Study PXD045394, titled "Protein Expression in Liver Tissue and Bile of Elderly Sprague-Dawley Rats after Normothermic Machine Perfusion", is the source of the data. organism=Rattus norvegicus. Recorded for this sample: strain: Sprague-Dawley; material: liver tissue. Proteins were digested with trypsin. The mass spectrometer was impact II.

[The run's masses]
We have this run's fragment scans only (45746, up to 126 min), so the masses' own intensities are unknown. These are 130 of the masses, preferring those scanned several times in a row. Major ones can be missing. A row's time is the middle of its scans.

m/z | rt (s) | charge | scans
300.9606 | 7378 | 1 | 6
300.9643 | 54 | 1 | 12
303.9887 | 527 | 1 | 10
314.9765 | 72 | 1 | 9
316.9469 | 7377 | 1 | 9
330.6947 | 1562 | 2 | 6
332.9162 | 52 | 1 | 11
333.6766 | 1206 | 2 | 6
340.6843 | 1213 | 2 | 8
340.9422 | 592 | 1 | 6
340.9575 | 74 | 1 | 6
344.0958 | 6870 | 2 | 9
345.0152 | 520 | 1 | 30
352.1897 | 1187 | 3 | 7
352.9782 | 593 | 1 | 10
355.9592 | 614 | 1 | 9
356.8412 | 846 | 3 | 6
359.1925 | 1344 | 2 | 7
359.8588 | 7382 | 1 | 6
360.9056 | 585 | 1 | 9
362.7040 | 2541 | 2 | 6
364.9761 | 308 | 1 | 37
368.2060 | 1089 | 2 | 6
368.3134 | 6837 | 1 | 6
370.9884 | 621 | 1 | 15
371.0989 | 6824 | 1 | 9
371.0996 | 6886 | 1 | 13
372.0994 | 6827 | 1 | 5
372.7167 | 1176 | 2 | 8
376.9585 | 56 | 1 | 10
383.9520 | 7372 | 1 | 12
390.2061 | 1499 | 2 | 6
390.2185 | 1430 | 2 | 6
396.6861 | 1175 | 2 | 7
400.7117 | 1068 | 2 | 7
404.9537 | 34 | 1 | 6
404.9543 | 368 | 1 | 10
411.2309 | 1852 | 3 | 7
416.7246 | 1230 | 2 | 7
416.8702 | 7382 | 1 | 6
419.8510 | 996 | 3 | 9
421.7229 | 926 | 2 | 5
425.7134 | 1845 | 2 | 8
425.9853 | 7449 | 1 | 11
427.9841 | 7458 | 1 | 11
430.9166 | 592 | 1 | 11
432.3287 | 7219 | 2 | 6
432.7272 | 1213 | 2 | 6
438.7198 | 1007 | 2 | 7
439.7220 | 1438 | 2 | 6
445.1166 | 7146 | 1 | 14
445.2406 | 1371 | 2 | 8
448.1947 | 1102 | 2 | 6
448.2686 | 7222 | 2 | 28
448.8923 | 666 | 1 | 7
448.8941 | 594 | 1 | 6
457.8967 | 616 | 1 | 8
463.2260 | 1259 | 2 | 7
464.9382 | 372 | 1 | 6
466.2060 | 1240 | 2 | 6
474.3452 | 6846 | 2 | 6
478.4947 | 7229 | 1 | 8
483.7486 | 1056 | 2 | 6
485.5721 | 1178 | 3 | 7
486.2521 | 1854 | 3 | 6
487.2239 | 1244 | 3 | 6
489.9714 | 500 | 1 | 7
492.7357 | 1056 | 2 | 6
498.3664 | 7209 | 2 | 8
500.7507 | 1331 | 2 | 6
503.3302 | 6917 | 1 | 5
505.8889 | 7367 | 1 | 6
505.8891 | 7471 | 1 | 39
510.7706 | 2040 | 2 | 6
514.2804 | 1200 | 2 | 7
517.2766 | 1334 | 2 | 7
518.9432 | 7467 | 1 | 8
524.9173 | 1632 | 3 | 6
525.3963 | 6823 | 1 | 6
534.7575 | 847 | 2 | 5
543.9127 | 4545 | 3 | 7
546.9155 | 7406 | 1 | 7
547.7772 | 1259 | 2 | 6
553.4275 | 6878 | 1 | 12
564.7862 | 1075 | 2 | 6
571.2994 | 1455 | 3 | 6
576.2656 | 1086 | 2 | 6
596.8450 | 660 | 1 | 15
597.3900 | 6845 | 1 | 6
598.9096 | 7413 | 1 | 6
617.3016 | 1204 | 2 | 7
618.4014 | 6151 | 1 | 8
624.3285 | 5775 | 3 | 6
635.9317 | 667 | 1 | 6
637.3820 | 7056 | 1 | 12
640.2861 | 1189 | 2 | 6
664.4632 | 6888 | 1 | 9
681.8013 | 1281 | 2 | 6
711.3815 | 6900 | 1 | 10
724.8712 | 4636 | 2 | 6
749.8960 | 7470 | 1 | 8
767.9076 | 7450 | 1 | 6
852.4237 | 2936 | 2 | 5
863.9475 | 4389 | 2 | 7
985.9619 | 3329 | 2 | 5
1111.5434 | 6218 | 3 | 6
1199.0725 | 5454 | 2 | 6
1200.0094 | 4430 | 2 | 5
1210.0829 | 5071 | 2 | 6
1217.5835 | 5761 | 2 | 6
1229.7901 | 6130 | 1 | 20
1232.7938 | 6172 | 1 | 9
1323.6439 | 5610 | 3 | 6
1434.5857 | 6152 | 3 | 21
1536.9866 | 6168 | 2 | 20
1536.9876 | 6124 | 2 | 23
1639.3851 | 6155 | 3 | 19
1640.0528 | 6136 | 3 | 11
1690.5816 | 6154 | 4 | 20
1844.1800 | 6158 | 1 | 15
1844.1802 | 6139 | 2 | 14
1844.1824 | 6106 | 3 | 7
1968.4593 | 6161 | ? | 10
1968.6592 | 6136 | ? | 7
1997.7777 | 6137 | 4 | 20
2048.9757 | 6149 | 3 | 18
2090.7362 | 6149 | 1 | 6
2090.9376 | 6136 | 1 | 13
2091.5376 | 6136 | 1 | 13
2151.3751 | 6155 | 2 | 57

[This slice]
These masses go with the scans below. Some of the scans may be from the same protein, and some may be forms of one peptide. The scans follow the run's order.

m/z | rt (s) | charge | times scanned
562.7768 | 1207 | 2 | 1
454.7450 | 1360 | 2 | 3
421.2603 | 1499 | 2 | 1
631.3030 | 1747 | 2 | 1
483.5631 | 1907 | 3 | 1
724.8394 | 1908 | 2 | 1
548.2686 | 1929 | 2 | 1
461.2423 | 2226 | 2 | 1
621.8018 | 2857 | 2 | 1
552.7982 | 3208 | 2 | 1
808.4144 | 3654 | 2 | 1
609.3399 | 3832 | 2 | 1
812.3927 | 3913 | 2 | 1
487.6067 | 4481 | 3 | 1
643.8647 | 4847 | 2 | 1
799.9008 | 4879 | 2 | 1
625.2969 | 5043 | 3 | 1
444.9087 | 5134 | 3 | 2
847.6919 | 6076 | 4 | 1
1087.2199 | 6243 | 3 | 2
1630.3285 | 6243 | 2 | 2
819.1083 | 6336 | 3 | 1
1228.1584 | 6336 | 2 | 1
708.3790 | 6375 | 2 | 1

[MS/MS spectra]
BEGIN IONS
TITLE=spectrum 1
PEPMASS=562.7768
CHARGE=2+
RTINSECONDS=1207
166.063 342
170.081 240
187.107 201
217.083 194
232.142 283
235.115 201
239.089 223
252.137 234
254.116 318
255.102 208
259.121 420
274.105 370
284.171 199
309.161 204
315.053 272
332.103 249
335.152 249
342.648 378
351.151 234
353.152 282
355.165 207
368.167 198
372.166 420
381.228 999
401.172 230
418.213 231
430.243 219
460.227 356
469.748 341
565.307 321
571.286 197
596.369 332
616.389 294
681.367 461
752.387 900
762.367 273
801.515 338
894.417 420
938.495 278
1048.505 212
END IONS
Matched peaks: b(3) = 274.105 | y(2) = 284.171 | b(4)-H2O = 355.165 | AWN internal = 372.166 | y(3) = 381.228 | y(8)++ = 469.748 | y(6) = 752.387 | y(8) = 938.495
What it could be:
* ADSVAWNPHK (99%)
From: Cysteine sulfinic acid decarboxylase (Csad, Q64611)

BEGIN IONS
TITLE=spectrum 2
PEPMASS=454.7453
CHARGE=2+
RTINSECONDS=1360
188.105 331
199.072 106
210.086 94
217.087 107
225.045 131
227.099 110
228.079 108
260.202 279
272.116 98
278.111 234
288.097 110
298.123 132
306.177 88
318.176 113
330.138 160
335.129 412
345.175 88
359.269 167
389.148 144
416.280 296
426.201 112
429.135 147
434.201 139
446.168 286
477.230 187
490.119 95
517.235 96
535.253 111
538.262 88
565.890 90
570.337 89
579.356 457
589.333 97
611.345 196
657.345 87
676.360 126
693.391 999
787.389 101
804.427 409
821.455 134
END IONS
Matched peaks: a(2) = 188.105 | b(2)-NH3 = 199.072 | NY internal = 278.111 | b(3) = 330.138 | y(3) = 359.269 | y(4) = 416.280 | NYGV internal = 434.201 | y(5) = 579.356 | y(6)-NH3 = 676.360 | y(6) = 693.391 | y(7)-NH3 = 804.427 | y(7) = 821.455
What it could be:
* SQNYGVLK (99%)
From: Peroxiredoxin-2 (Prdx2, P35704)

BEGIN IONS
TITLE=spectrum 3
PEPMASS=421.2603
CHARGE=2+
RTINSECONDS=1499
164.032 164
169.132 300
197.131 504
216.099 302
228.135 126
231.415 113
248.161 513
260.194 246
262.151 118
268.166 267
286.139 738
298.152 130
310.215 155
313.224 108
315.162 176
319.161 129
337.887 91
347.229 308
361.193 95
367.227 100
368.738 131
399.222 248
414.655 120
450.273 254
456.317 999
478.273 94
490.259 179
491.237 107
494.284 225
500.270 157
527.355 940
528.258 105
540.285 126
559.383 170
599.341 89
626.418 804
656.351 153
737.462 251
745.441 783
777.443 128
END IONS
Matched peaks: no assignments
What it could be: none found

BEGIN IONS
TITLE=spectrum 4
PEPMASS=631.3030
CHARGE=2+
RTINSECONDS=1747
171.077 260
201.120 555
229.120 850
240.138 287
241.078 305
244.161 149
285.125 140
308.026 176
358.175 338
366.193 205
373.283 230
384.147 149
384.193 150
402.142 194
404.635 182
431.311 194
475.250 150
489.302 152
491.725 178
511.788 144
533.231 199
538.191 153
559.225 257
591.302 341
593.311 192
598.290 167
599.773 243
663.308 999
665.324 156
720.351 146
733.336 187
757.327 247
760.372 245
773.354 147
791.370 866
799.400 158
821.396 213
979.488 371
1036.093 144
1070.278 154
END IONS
Matched peaks: a(2) = 201.120 | b(2) = 229.120 | y(6) = 663.308 | y(7)-H2O = 773.354 | y(7) = 791.370
What it could be:
* DLELQSQGESR (60%)
From: Cysteine sulfinic acid decarboxylase (Csad, Q64611), if the peptide is right

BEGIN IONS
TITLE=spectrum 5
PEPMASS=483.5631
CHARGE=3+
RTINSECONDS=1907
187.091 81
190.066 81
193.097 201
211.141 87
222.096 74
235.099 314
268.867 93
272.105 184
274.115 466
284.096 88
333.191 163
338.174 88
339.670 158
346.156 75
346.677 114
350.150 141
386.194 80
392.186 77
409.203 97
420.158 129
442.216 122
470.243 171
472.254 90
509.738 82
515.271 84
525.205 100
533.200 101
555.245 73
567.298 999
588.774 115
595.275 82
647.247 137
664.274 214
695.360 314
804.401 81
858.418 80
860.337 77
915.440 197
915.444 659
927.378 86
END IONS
Matched peaks: b(3)-H2O = 272.105 | y(3) = 333.191 | y(6)-NH3++ = 339.670 | y(4) = 470.243 | y(5) = 567.298 | y(6) = 695.360 | y(7) = 858.418 | y(8) = 915.444
What it could be:
* GTMMIGYQPHGTR (99%)
From: Cysteine sulfinic acid decarboxylase (Csad, Q64611)

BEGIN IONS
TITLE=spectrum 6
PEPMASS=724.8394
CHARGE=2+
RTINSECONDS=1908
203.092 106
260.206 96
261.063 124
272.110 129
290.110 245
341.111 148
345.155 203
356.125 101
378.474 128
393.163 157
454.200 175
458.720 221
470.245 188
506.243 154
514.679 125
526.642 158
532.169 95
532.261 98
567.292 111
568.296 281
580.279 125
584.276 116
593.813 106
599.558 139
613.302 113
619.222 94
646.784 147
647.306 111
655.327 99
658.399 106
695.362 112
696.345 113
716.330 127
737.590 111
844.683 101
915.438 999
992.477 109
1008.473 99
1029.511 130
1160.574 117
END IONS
Same neutral mass as scan 5, in a different charge state and at about the same time. The peaks in common include that scan's y(4), y(5), y(6) and y(8).
Matched peaks: b(3)-H2O = 272.110 | b(3) = 290.110 | y(4) = 470.245 | y(9)-NH3++ = 506.243 | y(5) = 567.292 | y(10)++ = 580.279 | y(6) = 695.362 | y(12)++ = 696.345 | parent-NH3++ = 716.330 | y(8) = 915.438
What it could be:
* GTMMIGYQPHGTR (99%)
From: Cysteine sulfinic acid decarboxylase (Csad, Q64611)

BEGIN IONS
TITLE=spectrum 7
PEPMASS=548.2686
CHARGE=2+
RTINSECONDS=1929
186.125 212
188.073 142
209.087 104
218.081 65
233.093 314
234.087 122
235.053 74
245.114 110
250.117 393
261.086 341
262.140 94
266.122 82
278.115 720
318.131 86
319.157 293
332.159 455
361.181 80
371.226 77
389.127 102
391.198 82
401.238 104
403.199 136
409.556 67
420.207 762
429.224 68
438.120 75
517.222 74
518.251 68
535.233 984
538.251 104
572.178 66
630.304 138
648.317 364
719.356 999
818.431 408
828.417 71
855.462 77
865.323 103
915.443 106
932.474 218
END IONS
Matched peaks: y(2)-NH3 = 245.114 | a(2) = 250.117 | b(2)-NH3 = 261.086 | y(2) = 262.140 | b(2) = 278.115 | y(3) = 319.157 | DTGD internal = 389.127 | y(4) = 420.207 | y(5)-H2O = 517.222 | y(5) = 535.233 | y(6)-H2O = 630.304 | y(6) = 648.317 | y(7) = 719.356 | y(8) = 818.431 | y(9)-NH3 = 915.443 | y(9) = 932.474
What it could be:
* YNVALDTGDK (99%)
From: Cysteine sulfinic acid decarboxylase (Csad, Q64611)

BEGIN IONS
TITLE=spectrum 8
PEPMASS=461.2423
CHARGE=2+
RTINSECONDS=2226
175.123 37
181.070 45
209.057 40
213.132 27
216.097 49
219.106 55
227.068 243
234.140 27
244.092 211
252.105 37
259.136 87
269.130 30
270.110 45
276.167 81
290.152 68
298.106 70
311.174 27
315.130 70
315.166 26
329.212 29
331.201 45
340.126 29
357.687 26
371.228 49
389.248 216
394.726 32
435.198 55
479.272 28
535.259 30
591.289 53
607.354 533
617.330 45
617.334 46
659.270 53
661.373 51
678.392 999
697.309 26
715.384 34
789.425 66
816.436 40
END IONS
Matched peaks: a(2) = 216.097 | b(2)-NH3 = 227.068 | b(2) = 244.092 | y(2)-NH3 = 259.136 | y(2) = 276.167 | AFA internal = 290.152 | b(3)-NH3 = 298.106 | b(3) = 315.130 | y(3) = 389.248 | y(7)-H2O++ = 394.726 | y(5) = 607.354 | y(6)-NH3 = 661.373 | y(6) = 678.392 | y(7)-NH3 = 789.425
What it could be:
* DQAFALTR (95%)
From: Cysteine sulfinic acid decarboxylase (Csad, Q64611)

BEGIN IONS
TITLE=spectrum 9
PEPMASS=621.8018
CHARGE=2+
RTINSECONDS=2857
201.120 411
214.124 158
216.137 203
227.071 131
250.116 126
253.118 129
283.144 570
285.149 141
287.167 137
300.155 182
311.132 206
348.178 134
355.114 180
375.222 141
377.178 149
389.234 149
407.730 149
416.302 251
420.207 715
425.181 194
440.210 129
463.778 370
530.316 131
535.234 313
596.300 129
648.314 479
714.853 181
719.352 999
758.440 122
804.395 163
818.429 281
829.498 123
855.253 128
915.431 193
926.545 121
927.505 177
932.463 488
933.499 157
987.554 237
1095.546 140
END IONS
Relative to scan 7, the neutral mass is about 147.07 Da heavier. Shared peaks include scan 7's y(4), y(5), y(6), y(7), y(8) and y(9). Moved by the same mass: scan 7's b(2) to 425.181 (b(3) here).
Matched peaks: a(2) = 283.144 | ALD internal = 300.155 | YNV internal = 377.178 | y(4) = 420.207 | b(3) = 425.181 | y(5) = 535.234 | y(6) = 648.314 | y(7) = 719.352 | y(8) = 818.429 | y(9)-NH3 = 915.431 | y(9) = 932.463
What it could be:
* FYNVALDTGDK (99%)
From: Cysteine sulfinic acid decarboxylase (Csad, Q64611)

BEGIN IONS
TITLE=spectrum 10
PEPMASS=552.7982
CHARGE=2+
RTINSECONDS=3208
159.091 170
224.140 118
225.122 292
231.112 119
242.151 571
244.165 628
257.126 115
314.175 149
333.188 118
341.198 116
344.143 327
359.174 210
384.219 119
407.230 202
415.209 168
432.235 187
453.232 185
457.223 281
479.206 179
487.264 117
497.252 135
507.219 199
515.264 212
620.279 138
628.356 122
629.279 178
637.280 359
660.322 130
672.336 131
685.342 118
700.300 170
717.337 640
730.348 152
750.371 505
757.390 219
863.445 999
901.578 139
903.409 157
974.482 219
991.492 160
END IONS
Matched peaks: b(2)-H2O = 224.140 | b(2)-NH3 = 225.122 | b(2) = 242.151 | y(2) = 244.165 | LDD internal = 344.143 | y(3) = 407.230 | y(7)++ = 432.235 | y(5) = 637.280 | y(6) = 750.371 | y(7) = 863.445 | y(8)-NH3 = 974.482 | y(8) = 991.492
What it could be:
* IQLLDDYPK (99%)
From: Large ribosomal subunit protein uL10 (Rplp0, P19945)

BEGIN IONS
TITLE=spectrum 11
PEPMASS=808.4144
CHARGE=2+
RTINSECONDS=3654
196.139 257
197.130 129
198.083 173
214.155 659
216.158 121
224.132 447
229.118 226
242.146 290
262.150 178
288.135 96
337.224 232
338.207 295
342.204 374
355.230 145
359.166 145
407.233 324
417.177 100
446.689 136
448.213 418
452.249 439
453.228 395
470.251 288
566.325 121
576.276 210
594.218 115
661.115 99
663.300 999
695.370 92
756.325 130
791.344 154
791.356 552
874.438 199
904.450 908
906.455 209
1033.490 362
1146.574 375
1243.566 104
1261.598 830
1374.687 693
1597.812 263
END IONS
Matched peaks: a(2) = 214.155 | LD internal = 229.118 | b(2) = 242.146 | y(2) = 262.150 | b(3)-H2O = 337.224 | b(3)-NH3 = 338.207 | b(3) = 355.230 | y(4) = 448.213 | b(4)-H2O = 452.249 | b(4)-NH3 = 453.228 | b(5)-NH3 = 566.325 | y(5) = 576.276 | y(6) = 663.300 | b(6)-NH3 = 695.370 | y(7) = 791.356 | y(8) = 904.450 | y(9) = 1033.490 | y(10) = 1146.574 | y(11) = 1261.598 | y(12) = 1374.687
What it could be:
* QLLDLELQSQGESR (99%)
From: Cysteine sulfinic acid decarboxylase (Csad, Q64611)

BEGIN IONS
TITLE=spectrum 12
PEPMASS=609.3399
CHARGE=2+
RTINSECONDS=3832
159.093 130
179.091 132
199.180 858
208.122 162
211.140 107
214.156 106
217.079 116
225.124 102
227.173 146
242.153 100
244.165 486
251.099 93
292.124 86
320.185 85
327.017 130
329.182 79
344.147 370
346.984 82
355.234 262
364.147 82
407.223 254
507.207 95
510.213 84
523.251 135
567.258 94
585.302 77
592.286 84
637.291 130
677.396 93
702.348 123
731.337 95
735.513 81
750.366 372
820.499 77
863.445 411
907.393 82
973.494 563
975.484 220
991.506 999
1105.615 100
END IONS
Compared with scan 10, the neutral mass is about 113.08 Da heavier. The peaks in common include that scan's y(2), y(3), y(5), y(6), y(7) and y(8). Moved by the same mass: scan 10's b(2) to 355.234 (b(3) here).
Matched peaks: a(2) = 199.180 | b(2) = 227.173 | y(2) = 244.165 | LDD internal = 344.147 | b(3) = 355.234 | y(3) = 407.223 | LDDY internal = 507.207 | y(5) = 637.291 | y(6) = 750.366 | y(7) = 863.445 | y(8)-H2O = 973.494 | y(8) = 991.506
What it could be:
* IIQLLDDYPK (99%)
From: Large ribosomal subunit protein uL10 (Rplp0, P19945)

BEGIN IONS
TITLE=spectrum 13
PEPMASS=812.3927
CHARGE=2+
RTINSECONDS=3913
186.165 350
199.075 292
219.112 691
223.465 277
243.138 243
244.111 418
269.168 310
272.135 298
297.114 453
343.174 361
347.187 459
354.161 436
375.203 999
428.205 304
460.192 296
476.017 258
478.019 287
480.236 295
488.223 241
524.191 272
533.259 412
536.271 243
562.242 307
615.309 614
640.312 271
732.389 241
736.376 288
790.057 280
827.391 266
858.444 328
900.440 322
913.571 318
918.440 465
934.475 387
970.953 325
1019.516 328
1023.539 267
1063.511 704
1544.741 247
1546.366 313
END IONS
Matched peaks: b(2) = 219.112 | VGW internal = 343.174 | b(4) = 375.203 | y(5) = 615.309 | y(8) = 900.440 | y(9) = 1063.511
What it could be:
* AFVGWYN[Deamidated]GLPENQK (75%)
From: NADPH:adrenodoxin oxidoreductase, mitochondrial (Fdxr, P56522), if the peptide is right

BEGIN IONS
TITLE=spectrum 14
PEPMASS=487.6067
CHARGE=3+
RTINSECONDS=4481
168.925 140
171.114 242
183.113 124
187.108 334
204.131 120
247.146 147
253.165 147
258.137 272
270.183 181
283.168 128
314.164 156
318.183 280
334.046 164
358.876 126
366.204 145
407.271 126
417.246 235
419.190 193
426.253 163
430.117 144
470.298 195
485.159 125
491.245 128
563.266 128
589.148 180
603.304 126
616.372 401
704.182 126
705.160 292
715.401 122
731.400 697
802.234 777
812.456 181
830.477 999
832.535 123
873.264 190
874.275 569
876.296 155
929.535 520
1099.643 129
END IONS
Matched peaks: a(2) = 187.108 | y(6)++ = 366.204 | VFGI internal = 417.246 | b(4) = 419.190 | y(5) = 616.372 | y(6) = 731.400 | y(7)-H2O = 812.456 | y(7) = 830.477 | y(8) = 929.535 | y(10) = 1099.643
What it could be:
* DVFGIVVDEAIRK (99%)
From: Cysteine sulfinic acid decarboxylase (Csad, Q64611)

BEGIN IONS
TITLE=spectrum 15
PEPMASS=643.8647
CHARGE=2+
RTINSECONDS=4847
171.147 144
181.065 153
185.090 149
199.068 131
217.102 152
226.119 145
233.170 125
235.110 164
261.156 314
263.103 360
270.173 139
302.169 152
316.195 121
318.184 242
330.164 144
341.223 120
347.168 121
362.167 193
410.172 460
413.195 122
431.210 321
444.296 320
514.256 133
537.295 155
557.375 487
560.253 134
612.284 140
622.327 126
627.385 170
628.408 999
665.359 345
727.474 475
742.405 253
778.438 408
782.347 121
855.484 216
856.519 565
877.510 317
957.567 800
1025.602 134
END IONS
Matched peaks: b(2)-H2O = 199.068 | a(3) = 302.169 | b(3) = 330.164 | b(4)-H2O = 413.195 | b(4) = 431.210 | y(5) = 557.375 | b(5) = 560.253 | y(6) = 628.408 | y(7) = 727.474 | y(8) = 856.519 | y(9) = 957.567
What it could be:
* TDITEVALGVLR (99%)
From: NADPH:adrenodoxin oxidoreductase, mitochondrial (Fdxr, P56522)

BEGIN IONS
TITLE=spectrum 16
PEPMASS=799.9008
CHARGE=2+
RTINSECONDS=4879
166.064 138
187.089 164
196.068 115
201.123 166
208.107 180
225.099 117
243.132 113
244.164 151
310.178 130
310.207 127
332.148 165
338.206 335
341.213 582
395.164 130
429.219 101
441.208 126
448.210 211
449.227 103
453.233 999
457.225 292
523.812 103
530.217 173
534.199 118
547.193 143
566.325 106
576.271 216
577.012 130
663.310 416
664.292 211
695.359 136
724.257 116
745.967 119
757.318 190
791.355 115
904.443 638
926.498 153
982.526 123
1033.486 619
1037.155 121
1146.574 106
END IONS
Compared with scan 11, the neutral mass is about 17.03 Da lighter. Shared peaks include scan 11's y(4), y(5), y(6), y(7), y(8), y(9) and y(10). Moved by the same mass: that scan's b(3) to 338.206.
Matched peaks: LE internal = 243.132 | a(3) = 310.207 | b(3) = 338.206 | y(4) = 448.210 | b(4) = 453.233 | b(5) = 566.325 | y(5) = 576.271 | y(6) = 663.310 | b(6) = 695.359 | y(7) = 791.355 | y(8) = 904.443 | y(9) = 1033.486 | y(10) = 1146.574
What it could be:
* [Gln->pyro-Glu]-QLLDLELQSQGESR (99%)
From: Cysteine sulfinic acid decarboxylase (Csad, Q64611)

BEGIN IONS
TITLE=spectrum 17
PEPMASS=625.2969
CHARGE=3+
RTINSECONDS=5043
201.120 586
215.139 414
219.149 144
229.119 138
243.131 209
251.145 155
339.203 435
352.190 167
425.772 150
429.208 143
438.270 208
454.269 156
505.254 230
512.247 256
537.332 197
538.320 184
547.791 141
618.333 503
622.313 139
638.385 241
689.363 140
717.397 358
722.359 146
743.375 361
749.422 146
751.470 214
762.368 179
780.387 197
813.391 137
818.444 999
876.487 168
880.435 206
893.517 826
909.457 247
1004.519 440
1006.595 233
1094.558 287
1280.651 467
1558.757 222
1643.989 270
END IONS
Matched peaks: y(9)++ = 547.791 | y(11)++ = 722.359 | y(6) = 743.375 | y(7) = 880.435 | y(9) = 1094.558 | y(10) = 1280.651 | y(12) = 1558.757
What it could be:
* DSLDYWTIHGLWPDR (90%)
From: Rnaset2 protein (Rnaset2, B5DF79)

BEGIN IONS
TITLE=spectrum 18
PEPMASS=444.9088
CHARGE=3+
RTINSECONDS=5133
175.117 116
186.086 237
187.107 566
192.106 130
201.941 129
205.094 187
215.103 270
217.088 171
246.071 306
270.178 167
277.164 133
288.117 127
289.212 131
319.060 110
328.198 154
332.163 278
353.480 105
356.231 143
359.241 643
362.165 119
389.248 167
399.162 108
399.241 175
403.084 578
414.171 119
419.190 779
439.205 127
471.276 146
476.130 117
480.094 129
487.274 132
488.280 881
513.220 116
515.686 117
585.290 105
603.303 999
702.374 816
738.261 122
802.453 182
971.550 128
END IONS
Compared with scan 14, the neutral mass is about 128.09 Da lighter. Recurring here: that scan's b(4). Moved by the same mass: scan 14's y(5) to 488.280 (y(4) here), y(6) to 603.303 (y(5) here), y(7) to 702.374 (y(6) here), y(10) to 971.550 (y(9) here).
Matched peaks: y(1) = 175.117 | a(2) = 187.107 | FG internal = 205.094 | b(2) = 215.103 | GIV internal = 270.178 | y(3) = 359.241 | b(3) = 362.165 | b(4) = 419.190 | y(4) = 488.280 | y(5)-H2O = 585.290 | y(5) = 603.303 | y(6) = 702.374 | y(9) = 971.550
What it could be:
* DVFGIVVDEAIR (99%)
From: Cysteine sulfinic acid decarboxylase (Csad, Q64611)

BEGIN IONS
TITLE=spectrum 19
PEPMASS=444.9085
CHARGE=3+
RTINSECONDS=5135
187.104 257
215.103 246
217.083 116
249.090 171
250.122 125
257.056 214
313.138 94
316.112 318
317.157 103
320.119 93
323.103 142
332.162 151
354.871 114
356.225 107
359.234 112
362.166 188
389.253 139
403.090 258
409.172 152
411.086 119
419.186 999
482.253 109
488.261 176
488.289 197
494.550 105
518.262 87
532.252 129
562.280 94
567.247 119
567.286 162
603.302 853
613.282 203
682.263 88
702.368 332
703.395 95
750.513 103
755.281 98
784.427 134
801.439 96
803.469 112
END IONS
The same precursor as scan 18 and at about the same time. Shared peaks include scan 18's b(2), b(3), b(4), y(3), y(5) and y(6).
Matched peaks: a(2) = 187.104 | b(2) = 215.103 | DEA internal = 316.112 | y(3) = 359.234 | b(3) = 362.166 | b(4) = 419.186 | y(5) = 603.302 | y(6) = 702.368 | y(7)-NH3 = 784.427 | y(7) = 801.439
What it could be:
* DVFGIVVDEAIR (99%)
From: Cysteine sulfinic acid decarboxylase (Csad, Q64611)

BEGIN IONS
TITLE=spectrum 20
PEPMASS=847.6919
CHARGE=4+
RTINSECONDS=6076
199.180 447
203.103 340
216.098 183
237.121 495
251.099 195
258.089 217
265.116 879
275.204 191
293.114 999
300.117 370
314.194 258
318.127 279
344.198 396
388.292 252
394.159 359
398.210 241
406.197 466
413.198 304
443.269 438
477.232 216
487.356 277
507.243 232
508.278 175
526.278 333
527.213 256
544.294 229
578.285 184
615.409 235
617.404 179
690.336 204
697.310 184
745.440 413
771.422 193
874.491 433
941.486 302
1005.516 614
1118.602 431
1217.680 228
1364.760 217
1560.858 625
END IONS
Matched peaks: a(2) = 199.180 | y(2) = 275.204 | TES-H2O internal = 300.117 | TES internal = 318.127 | VLM internal = 344.198 | y(3) = 388.292 | TYE internal = 394.159 | YEI internal = 406.197 | YEIA internal = 477.232 | y(4) = 487.356 | TYEI internal = 507.243 | b(5)-H2O = 526.278 | b(5) = 544.294 | y(6) = 745.440 | b(7) = 771.422 | y(7) = 874.491 | b(9)-H2O = 941.486 | y(8) = 1005.516 | y(9) = 1118.602 | y(10) = 1217.680 | y(11) = 1364.760 | y(13) = 1560.858
What it could be:
* IITESLNTSQYTYEIAPVFVLMEEEVLKK (90%)
From: Cysteine sulfinic acid decarboxylase (Csad, Q64611)

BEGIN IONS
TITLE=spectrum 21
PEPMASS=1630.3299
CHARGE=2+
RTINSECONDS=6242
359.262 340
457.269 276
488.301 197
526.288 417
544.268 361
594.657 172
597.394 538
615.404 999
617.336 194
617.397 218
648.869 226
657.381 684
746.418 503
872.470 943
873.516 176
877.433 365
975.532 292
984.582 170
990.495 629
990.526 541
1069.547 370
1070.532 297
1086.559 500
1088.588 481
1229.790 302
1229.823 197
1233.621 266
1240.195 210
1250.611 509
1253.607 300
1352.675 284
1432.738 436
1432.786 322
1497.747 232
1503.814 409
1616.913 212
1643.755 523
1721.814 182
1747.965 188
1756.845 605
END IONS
Compared with scan 20, the neutral mass is about 128.09 Da lighter. Moved by the same mass: that scan's y(4) to 359.262 (y(3) here), y(8) to 877.433 (y(7) here), y(9) to 990.526 (y(8) here), y(13) to 1432.786 (y(12) here).
Matched peaks: y(3) = 359.262 | b(4) = 457.269 | y(4) = 488.301 | b(5)-H2O = 526.288 | b(6) = 657.381 | b(8) = 872.470 | y(7) = 877.433 | y(8) = 990.526 | b(10)-H2O = 1069.547 | b(10)-NH3 = 1070.532 | b(11)-NH3 = 1233.621 | b(11) = 1250.611 | y(12) = 1432.786 | y(13) = 1503.814 | y(14) = 1616.913 | b(14) = 1643.755 | b(15) = 1756.845
What it could be:
* IITESLNTSQYTYEIAPVFVLMEEEVLK (90%)
From: Cysteine sulfinic acid decarboxylase (Csad, Q64611)

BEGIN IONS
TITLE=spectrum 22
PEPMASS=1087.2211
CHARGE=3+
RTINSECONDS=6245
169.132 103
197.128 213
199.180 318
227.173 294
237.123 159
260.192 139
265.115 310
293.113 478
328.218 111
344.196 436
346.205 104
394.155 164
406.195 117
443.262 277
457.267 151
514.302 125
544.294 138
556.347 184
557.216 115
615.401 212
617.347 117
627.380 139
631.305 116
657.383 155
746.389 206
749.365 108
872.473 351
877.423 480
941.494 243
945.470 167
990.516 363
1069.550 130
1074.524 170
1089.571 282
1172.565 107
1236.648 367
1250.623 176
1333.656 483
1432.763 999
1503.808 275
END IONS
The same neutral mass as scan 21, at another charge and at about the same time. The peaks in common include scan 21's b(4), b(6), b(8), b(11), y(7), y(8), y(12) and y(13).
Matched peaks: PV-CO internal = 169.132 | PV internal = 197.128 | a(2) = 199.180 | b(2) = 227.173 | YT-CO internal = 237.123 | y(2) = 260.192 | YT internal = 265.115 | YE internal = 293.113 | b(3) = 328.218 | PVF internal = 344.196 | YEI internal = 406.195 | PVFV internal = 443.262 | b(4) = 457.267 | b(5) = 544.294 | PVFVL internal = 556.347 | y(5) = 617.347 | b(6) = 657.383 | y(6) = 746.389 | b(8) = 872.473 | y(7) = 877.423 | b(9)-H2O = 941.494 | y(8) = 990.516 | b(10)-H2O = 1069.550 | y(9) = 1089.571 | y(10) = 1236.648 | b(11) = 1250.623 | b(12)-H2O = 1333.656 | y(12) = 1432.763 | y(13) = 1503.808
What it could be:
* IITESLNTSQYTYEIAPVFVLMEEEVLK (99%)
From: Cysteine sulfinic acid decarboxylase (Csad, Q64611)

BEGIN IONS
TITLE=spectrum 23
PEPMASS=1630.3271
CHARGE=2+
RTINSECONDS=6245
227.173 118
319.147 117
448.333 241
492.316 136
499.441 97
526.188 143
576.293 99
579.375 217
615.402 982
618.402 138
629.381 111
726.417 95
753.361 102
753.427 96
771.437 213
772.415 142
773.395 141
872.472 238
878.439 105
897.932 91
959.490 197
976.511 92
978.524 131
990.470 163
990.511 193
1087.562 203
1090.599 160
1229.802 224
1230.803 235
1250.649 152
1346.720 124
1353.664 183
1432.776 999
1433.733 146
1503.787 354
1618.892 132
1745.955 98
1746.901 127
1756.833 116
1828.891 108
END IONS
The same neutral mass as scan 22, in a different charge state and at about the same time. Recurring here: scan 22's b(2), b(8), b(11), y(8), y(12) and y(13).
Matched peaks: b(2) = 227.173 | b(7)-H2O = 753.427 | b(7) = 771.437 | b(8) = 872.472 | b(9) = 959.490 | y(8) = 990.511 | b(10) = 1087.562 | b(11) = 1250.649 | y(12) = 1432.776 | y(13) = 1503.787 | y(15) = 1745.955 | b(15) = 1756.833
What it could be:
* IITESLNTSQYTYEIAPVFVLMEEEVLK (90%)
From: Cysteine sulfinic acid decarboxylase (Csad, Q64611)

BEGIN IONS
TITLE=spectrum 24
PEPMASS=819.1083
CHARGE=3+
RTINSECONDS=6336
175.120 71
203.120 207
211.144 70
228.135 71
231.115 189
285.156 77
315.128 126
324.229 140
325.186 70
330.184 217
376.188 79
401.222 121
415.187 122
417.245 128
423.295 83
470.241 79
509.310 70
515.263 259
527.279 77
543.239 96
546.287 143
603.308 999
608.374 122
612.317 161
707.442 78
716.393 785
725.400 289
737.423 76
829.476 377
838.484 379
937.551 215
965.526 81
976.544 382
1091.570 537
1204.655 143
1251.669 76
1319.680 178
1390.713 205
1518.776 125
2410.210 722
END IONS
Matched peaks: y(1) = 175.120 | a(2) = 203.120 | PI internal = 211.144 | VQ internal = 228.135 | b(2) = 231.115 | VAN internal = 285.156 | QAD internal = 315.128 | PIL internal = 324.229 | NPI internal = 325.186 | b(3) = 330.184 | IDF internal = 376.188 | b(4) = 401.222 | y(3) = 417.245 | PILV internal = 423.295 | b(5) = 515.263 | y(4) = 546.287 | y(5) = 603.308 | b(6) = 612.317 | y(6) = 716.393 | b(7) = 725.400 | y(7) = 829.476 | b(8) = 838.484 | b(9) = 937.551 | y(8) = 976.544 | y(9) = 1091.570 | y(10) = 1204.655 | b(12) = 1251.669 | y(11) = 1319.680 | y(12) = 1390.713 | y(13) = 1518.776
What it could be:
* MVVANPILVQADIDFLLGELER (99%)
From: Cysteine sulfinic acid decarboxylase (Csad, Q64611)

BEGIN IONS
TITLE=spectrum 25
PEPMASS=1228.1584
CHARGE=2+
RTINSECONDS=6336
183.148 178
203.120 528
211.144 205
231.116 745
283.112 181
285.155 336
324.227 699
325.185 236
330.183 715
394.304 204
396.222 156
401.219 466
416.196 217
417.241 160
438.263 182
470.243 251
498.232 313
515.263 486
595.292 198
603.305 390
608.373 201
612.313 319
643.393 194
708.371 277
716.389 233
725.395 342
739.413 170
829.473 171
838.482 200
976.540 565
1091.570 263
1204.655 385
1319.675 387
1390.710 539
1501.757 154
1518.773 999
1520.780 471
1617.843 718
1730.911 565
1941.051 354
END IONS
The same neutral mass as scan 24, at another charge and at about the same time. The peaks in common include scan 24's y(6), y(7), y(8), y(9), y(10), y(11), y(12) and y(13).
Matched peaks: PI-CO internal = 183.148 | a(2) = 203.120 | PI internal = 211.144 | b(2) = 231.116 | VAN internal = 285.155 | PIL internal = 324.227 | NPI internal = 325.185 | b(3) = 330.183 | ANPI internal = 396.222 | b(4) = 401.219 | y(3) = 417.241 | b(5)-NH3 = 498.232 | b(5) = 515.263 | b(6)-NH3 = 595.292 | y(5) = 603.305 | b(6) = 612.313 | b(7)-NH3 = 708.371 | y(6) = 716.389 | b(7) = 725.395 | y(7) = 829.473 | b(8) = 838.482 | y(8) = 976.540 | y(9) = 1091.570 | y(10) = 1204.655 | y(11) = 1319.675 | y(12) = 1390.710 | y(13)-NH3 = 1501.757 | y(13) = 1518.773 | y(14) = 1617.843 | y(15) = 1730.911 | y(17) = 1941.051
What it could be:
* MVVANPILVQADIDFLLGELER (99%)
From: Cysteine sulfinic acid decarboxylase (Csad, Q64611)

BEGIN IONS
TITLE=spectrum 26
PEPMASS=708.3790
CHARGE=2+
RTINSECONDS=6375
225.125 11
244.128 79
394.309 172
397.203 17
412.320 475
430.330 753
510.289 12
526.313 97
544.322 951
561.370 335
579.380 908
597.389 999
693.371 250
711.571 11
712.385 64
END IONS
Matched peaks: y(2) = 244.128 | b(4) = 397.203 | b(5) = 510.289
What it could be:
* DLPALLTMFGLPQ (90%)
From: Peroxisomal targeting signal 1 receptor (Pex5, Q2M2R8)

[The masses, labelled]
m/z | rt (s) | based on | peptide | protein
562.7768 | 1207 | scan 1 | ADSVAWNPHK | Csad
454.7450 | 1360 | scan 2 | SQNYGVLK | Prdx2
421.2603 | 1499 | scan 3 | not assigned | -
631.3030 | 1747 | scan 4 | DLELQSQGESR (uncertain) | Csad, if the peptide is right
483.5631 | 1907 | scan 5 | GTMMIGYQPHGTR | Csad
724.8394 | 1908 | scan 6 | GTMMIGYQPHGTR | Csad
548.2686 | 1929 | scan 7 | YNVALDTGDK | Csad
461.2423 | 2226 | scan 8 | DQAFALTR | Csad
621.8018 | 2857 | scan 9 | FYNVALDTGDK | Csad
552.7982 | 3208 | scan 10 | IQLLDDYPK | Rplp0
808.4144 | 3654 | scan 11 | QLLDLELQSQGESR | Csad
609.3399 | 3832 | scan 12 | IIQLLDDYPK | Rplp0
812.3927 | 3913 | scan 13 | AFVGWYN[Deamidated]GLPENQK (uncertain) | Fdxr, if the peptide is right
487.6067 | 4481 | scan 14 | DVFGIVVDEAIRK | Csad
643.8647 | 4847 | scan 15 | TDITEVALGVLR | Fdxr
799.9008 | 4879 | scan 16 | [Gln->pyro-Glu]-QLLDLELQSQGESR | Csad
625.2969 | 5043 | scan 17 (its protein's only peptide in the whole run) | DSLDYWTIHGLWPDR | Rnaset2 (rests on one peptide)
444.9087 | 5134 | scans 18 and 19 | DVFGIVVDEAIR | Csad
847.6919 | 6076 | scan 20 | IITESLNTSQYTYEIAPVFVLMEEEVLKK | Csad
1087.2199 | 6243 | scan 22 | IITESLNTSQYTYEIAPVFVLMEEEVLK | Csad
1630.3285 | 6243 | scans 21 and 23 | IITESLNTSQYTYEIAPVFVLMEEEVLK | Csad
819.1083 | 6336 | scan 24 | MVVANPILVQADIDFLLGELER | Csad
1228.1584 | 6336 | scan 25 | MVVANPILVQADIDFLLGELER | Csad
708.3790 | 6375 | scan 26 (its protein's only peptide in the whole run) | DLPALLTMFGLPQ | Pex5 (rests on one peptide)

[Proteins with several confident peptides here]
- Scans 1, 5, 6, 7, 8, 9, 11, 14, 16, 18, 19, 20, 21, 22, 23, 24 and 25: 11 peptides of Cysteine sulfinic acid decarboxylase (Csad, Q64611). These scans cover residues 23-35, 54-67, 106-134, 296-305, 342-352, 382-389, 449-461 and 467-488 of its 493 residues. Scan 4 may belong here too.
- Scans 10 and 12: 2 peptides of Large ribosomal subunit protein uL10 (Rplp0, P19945). These scans cover residues 17-26 of its 317 residues.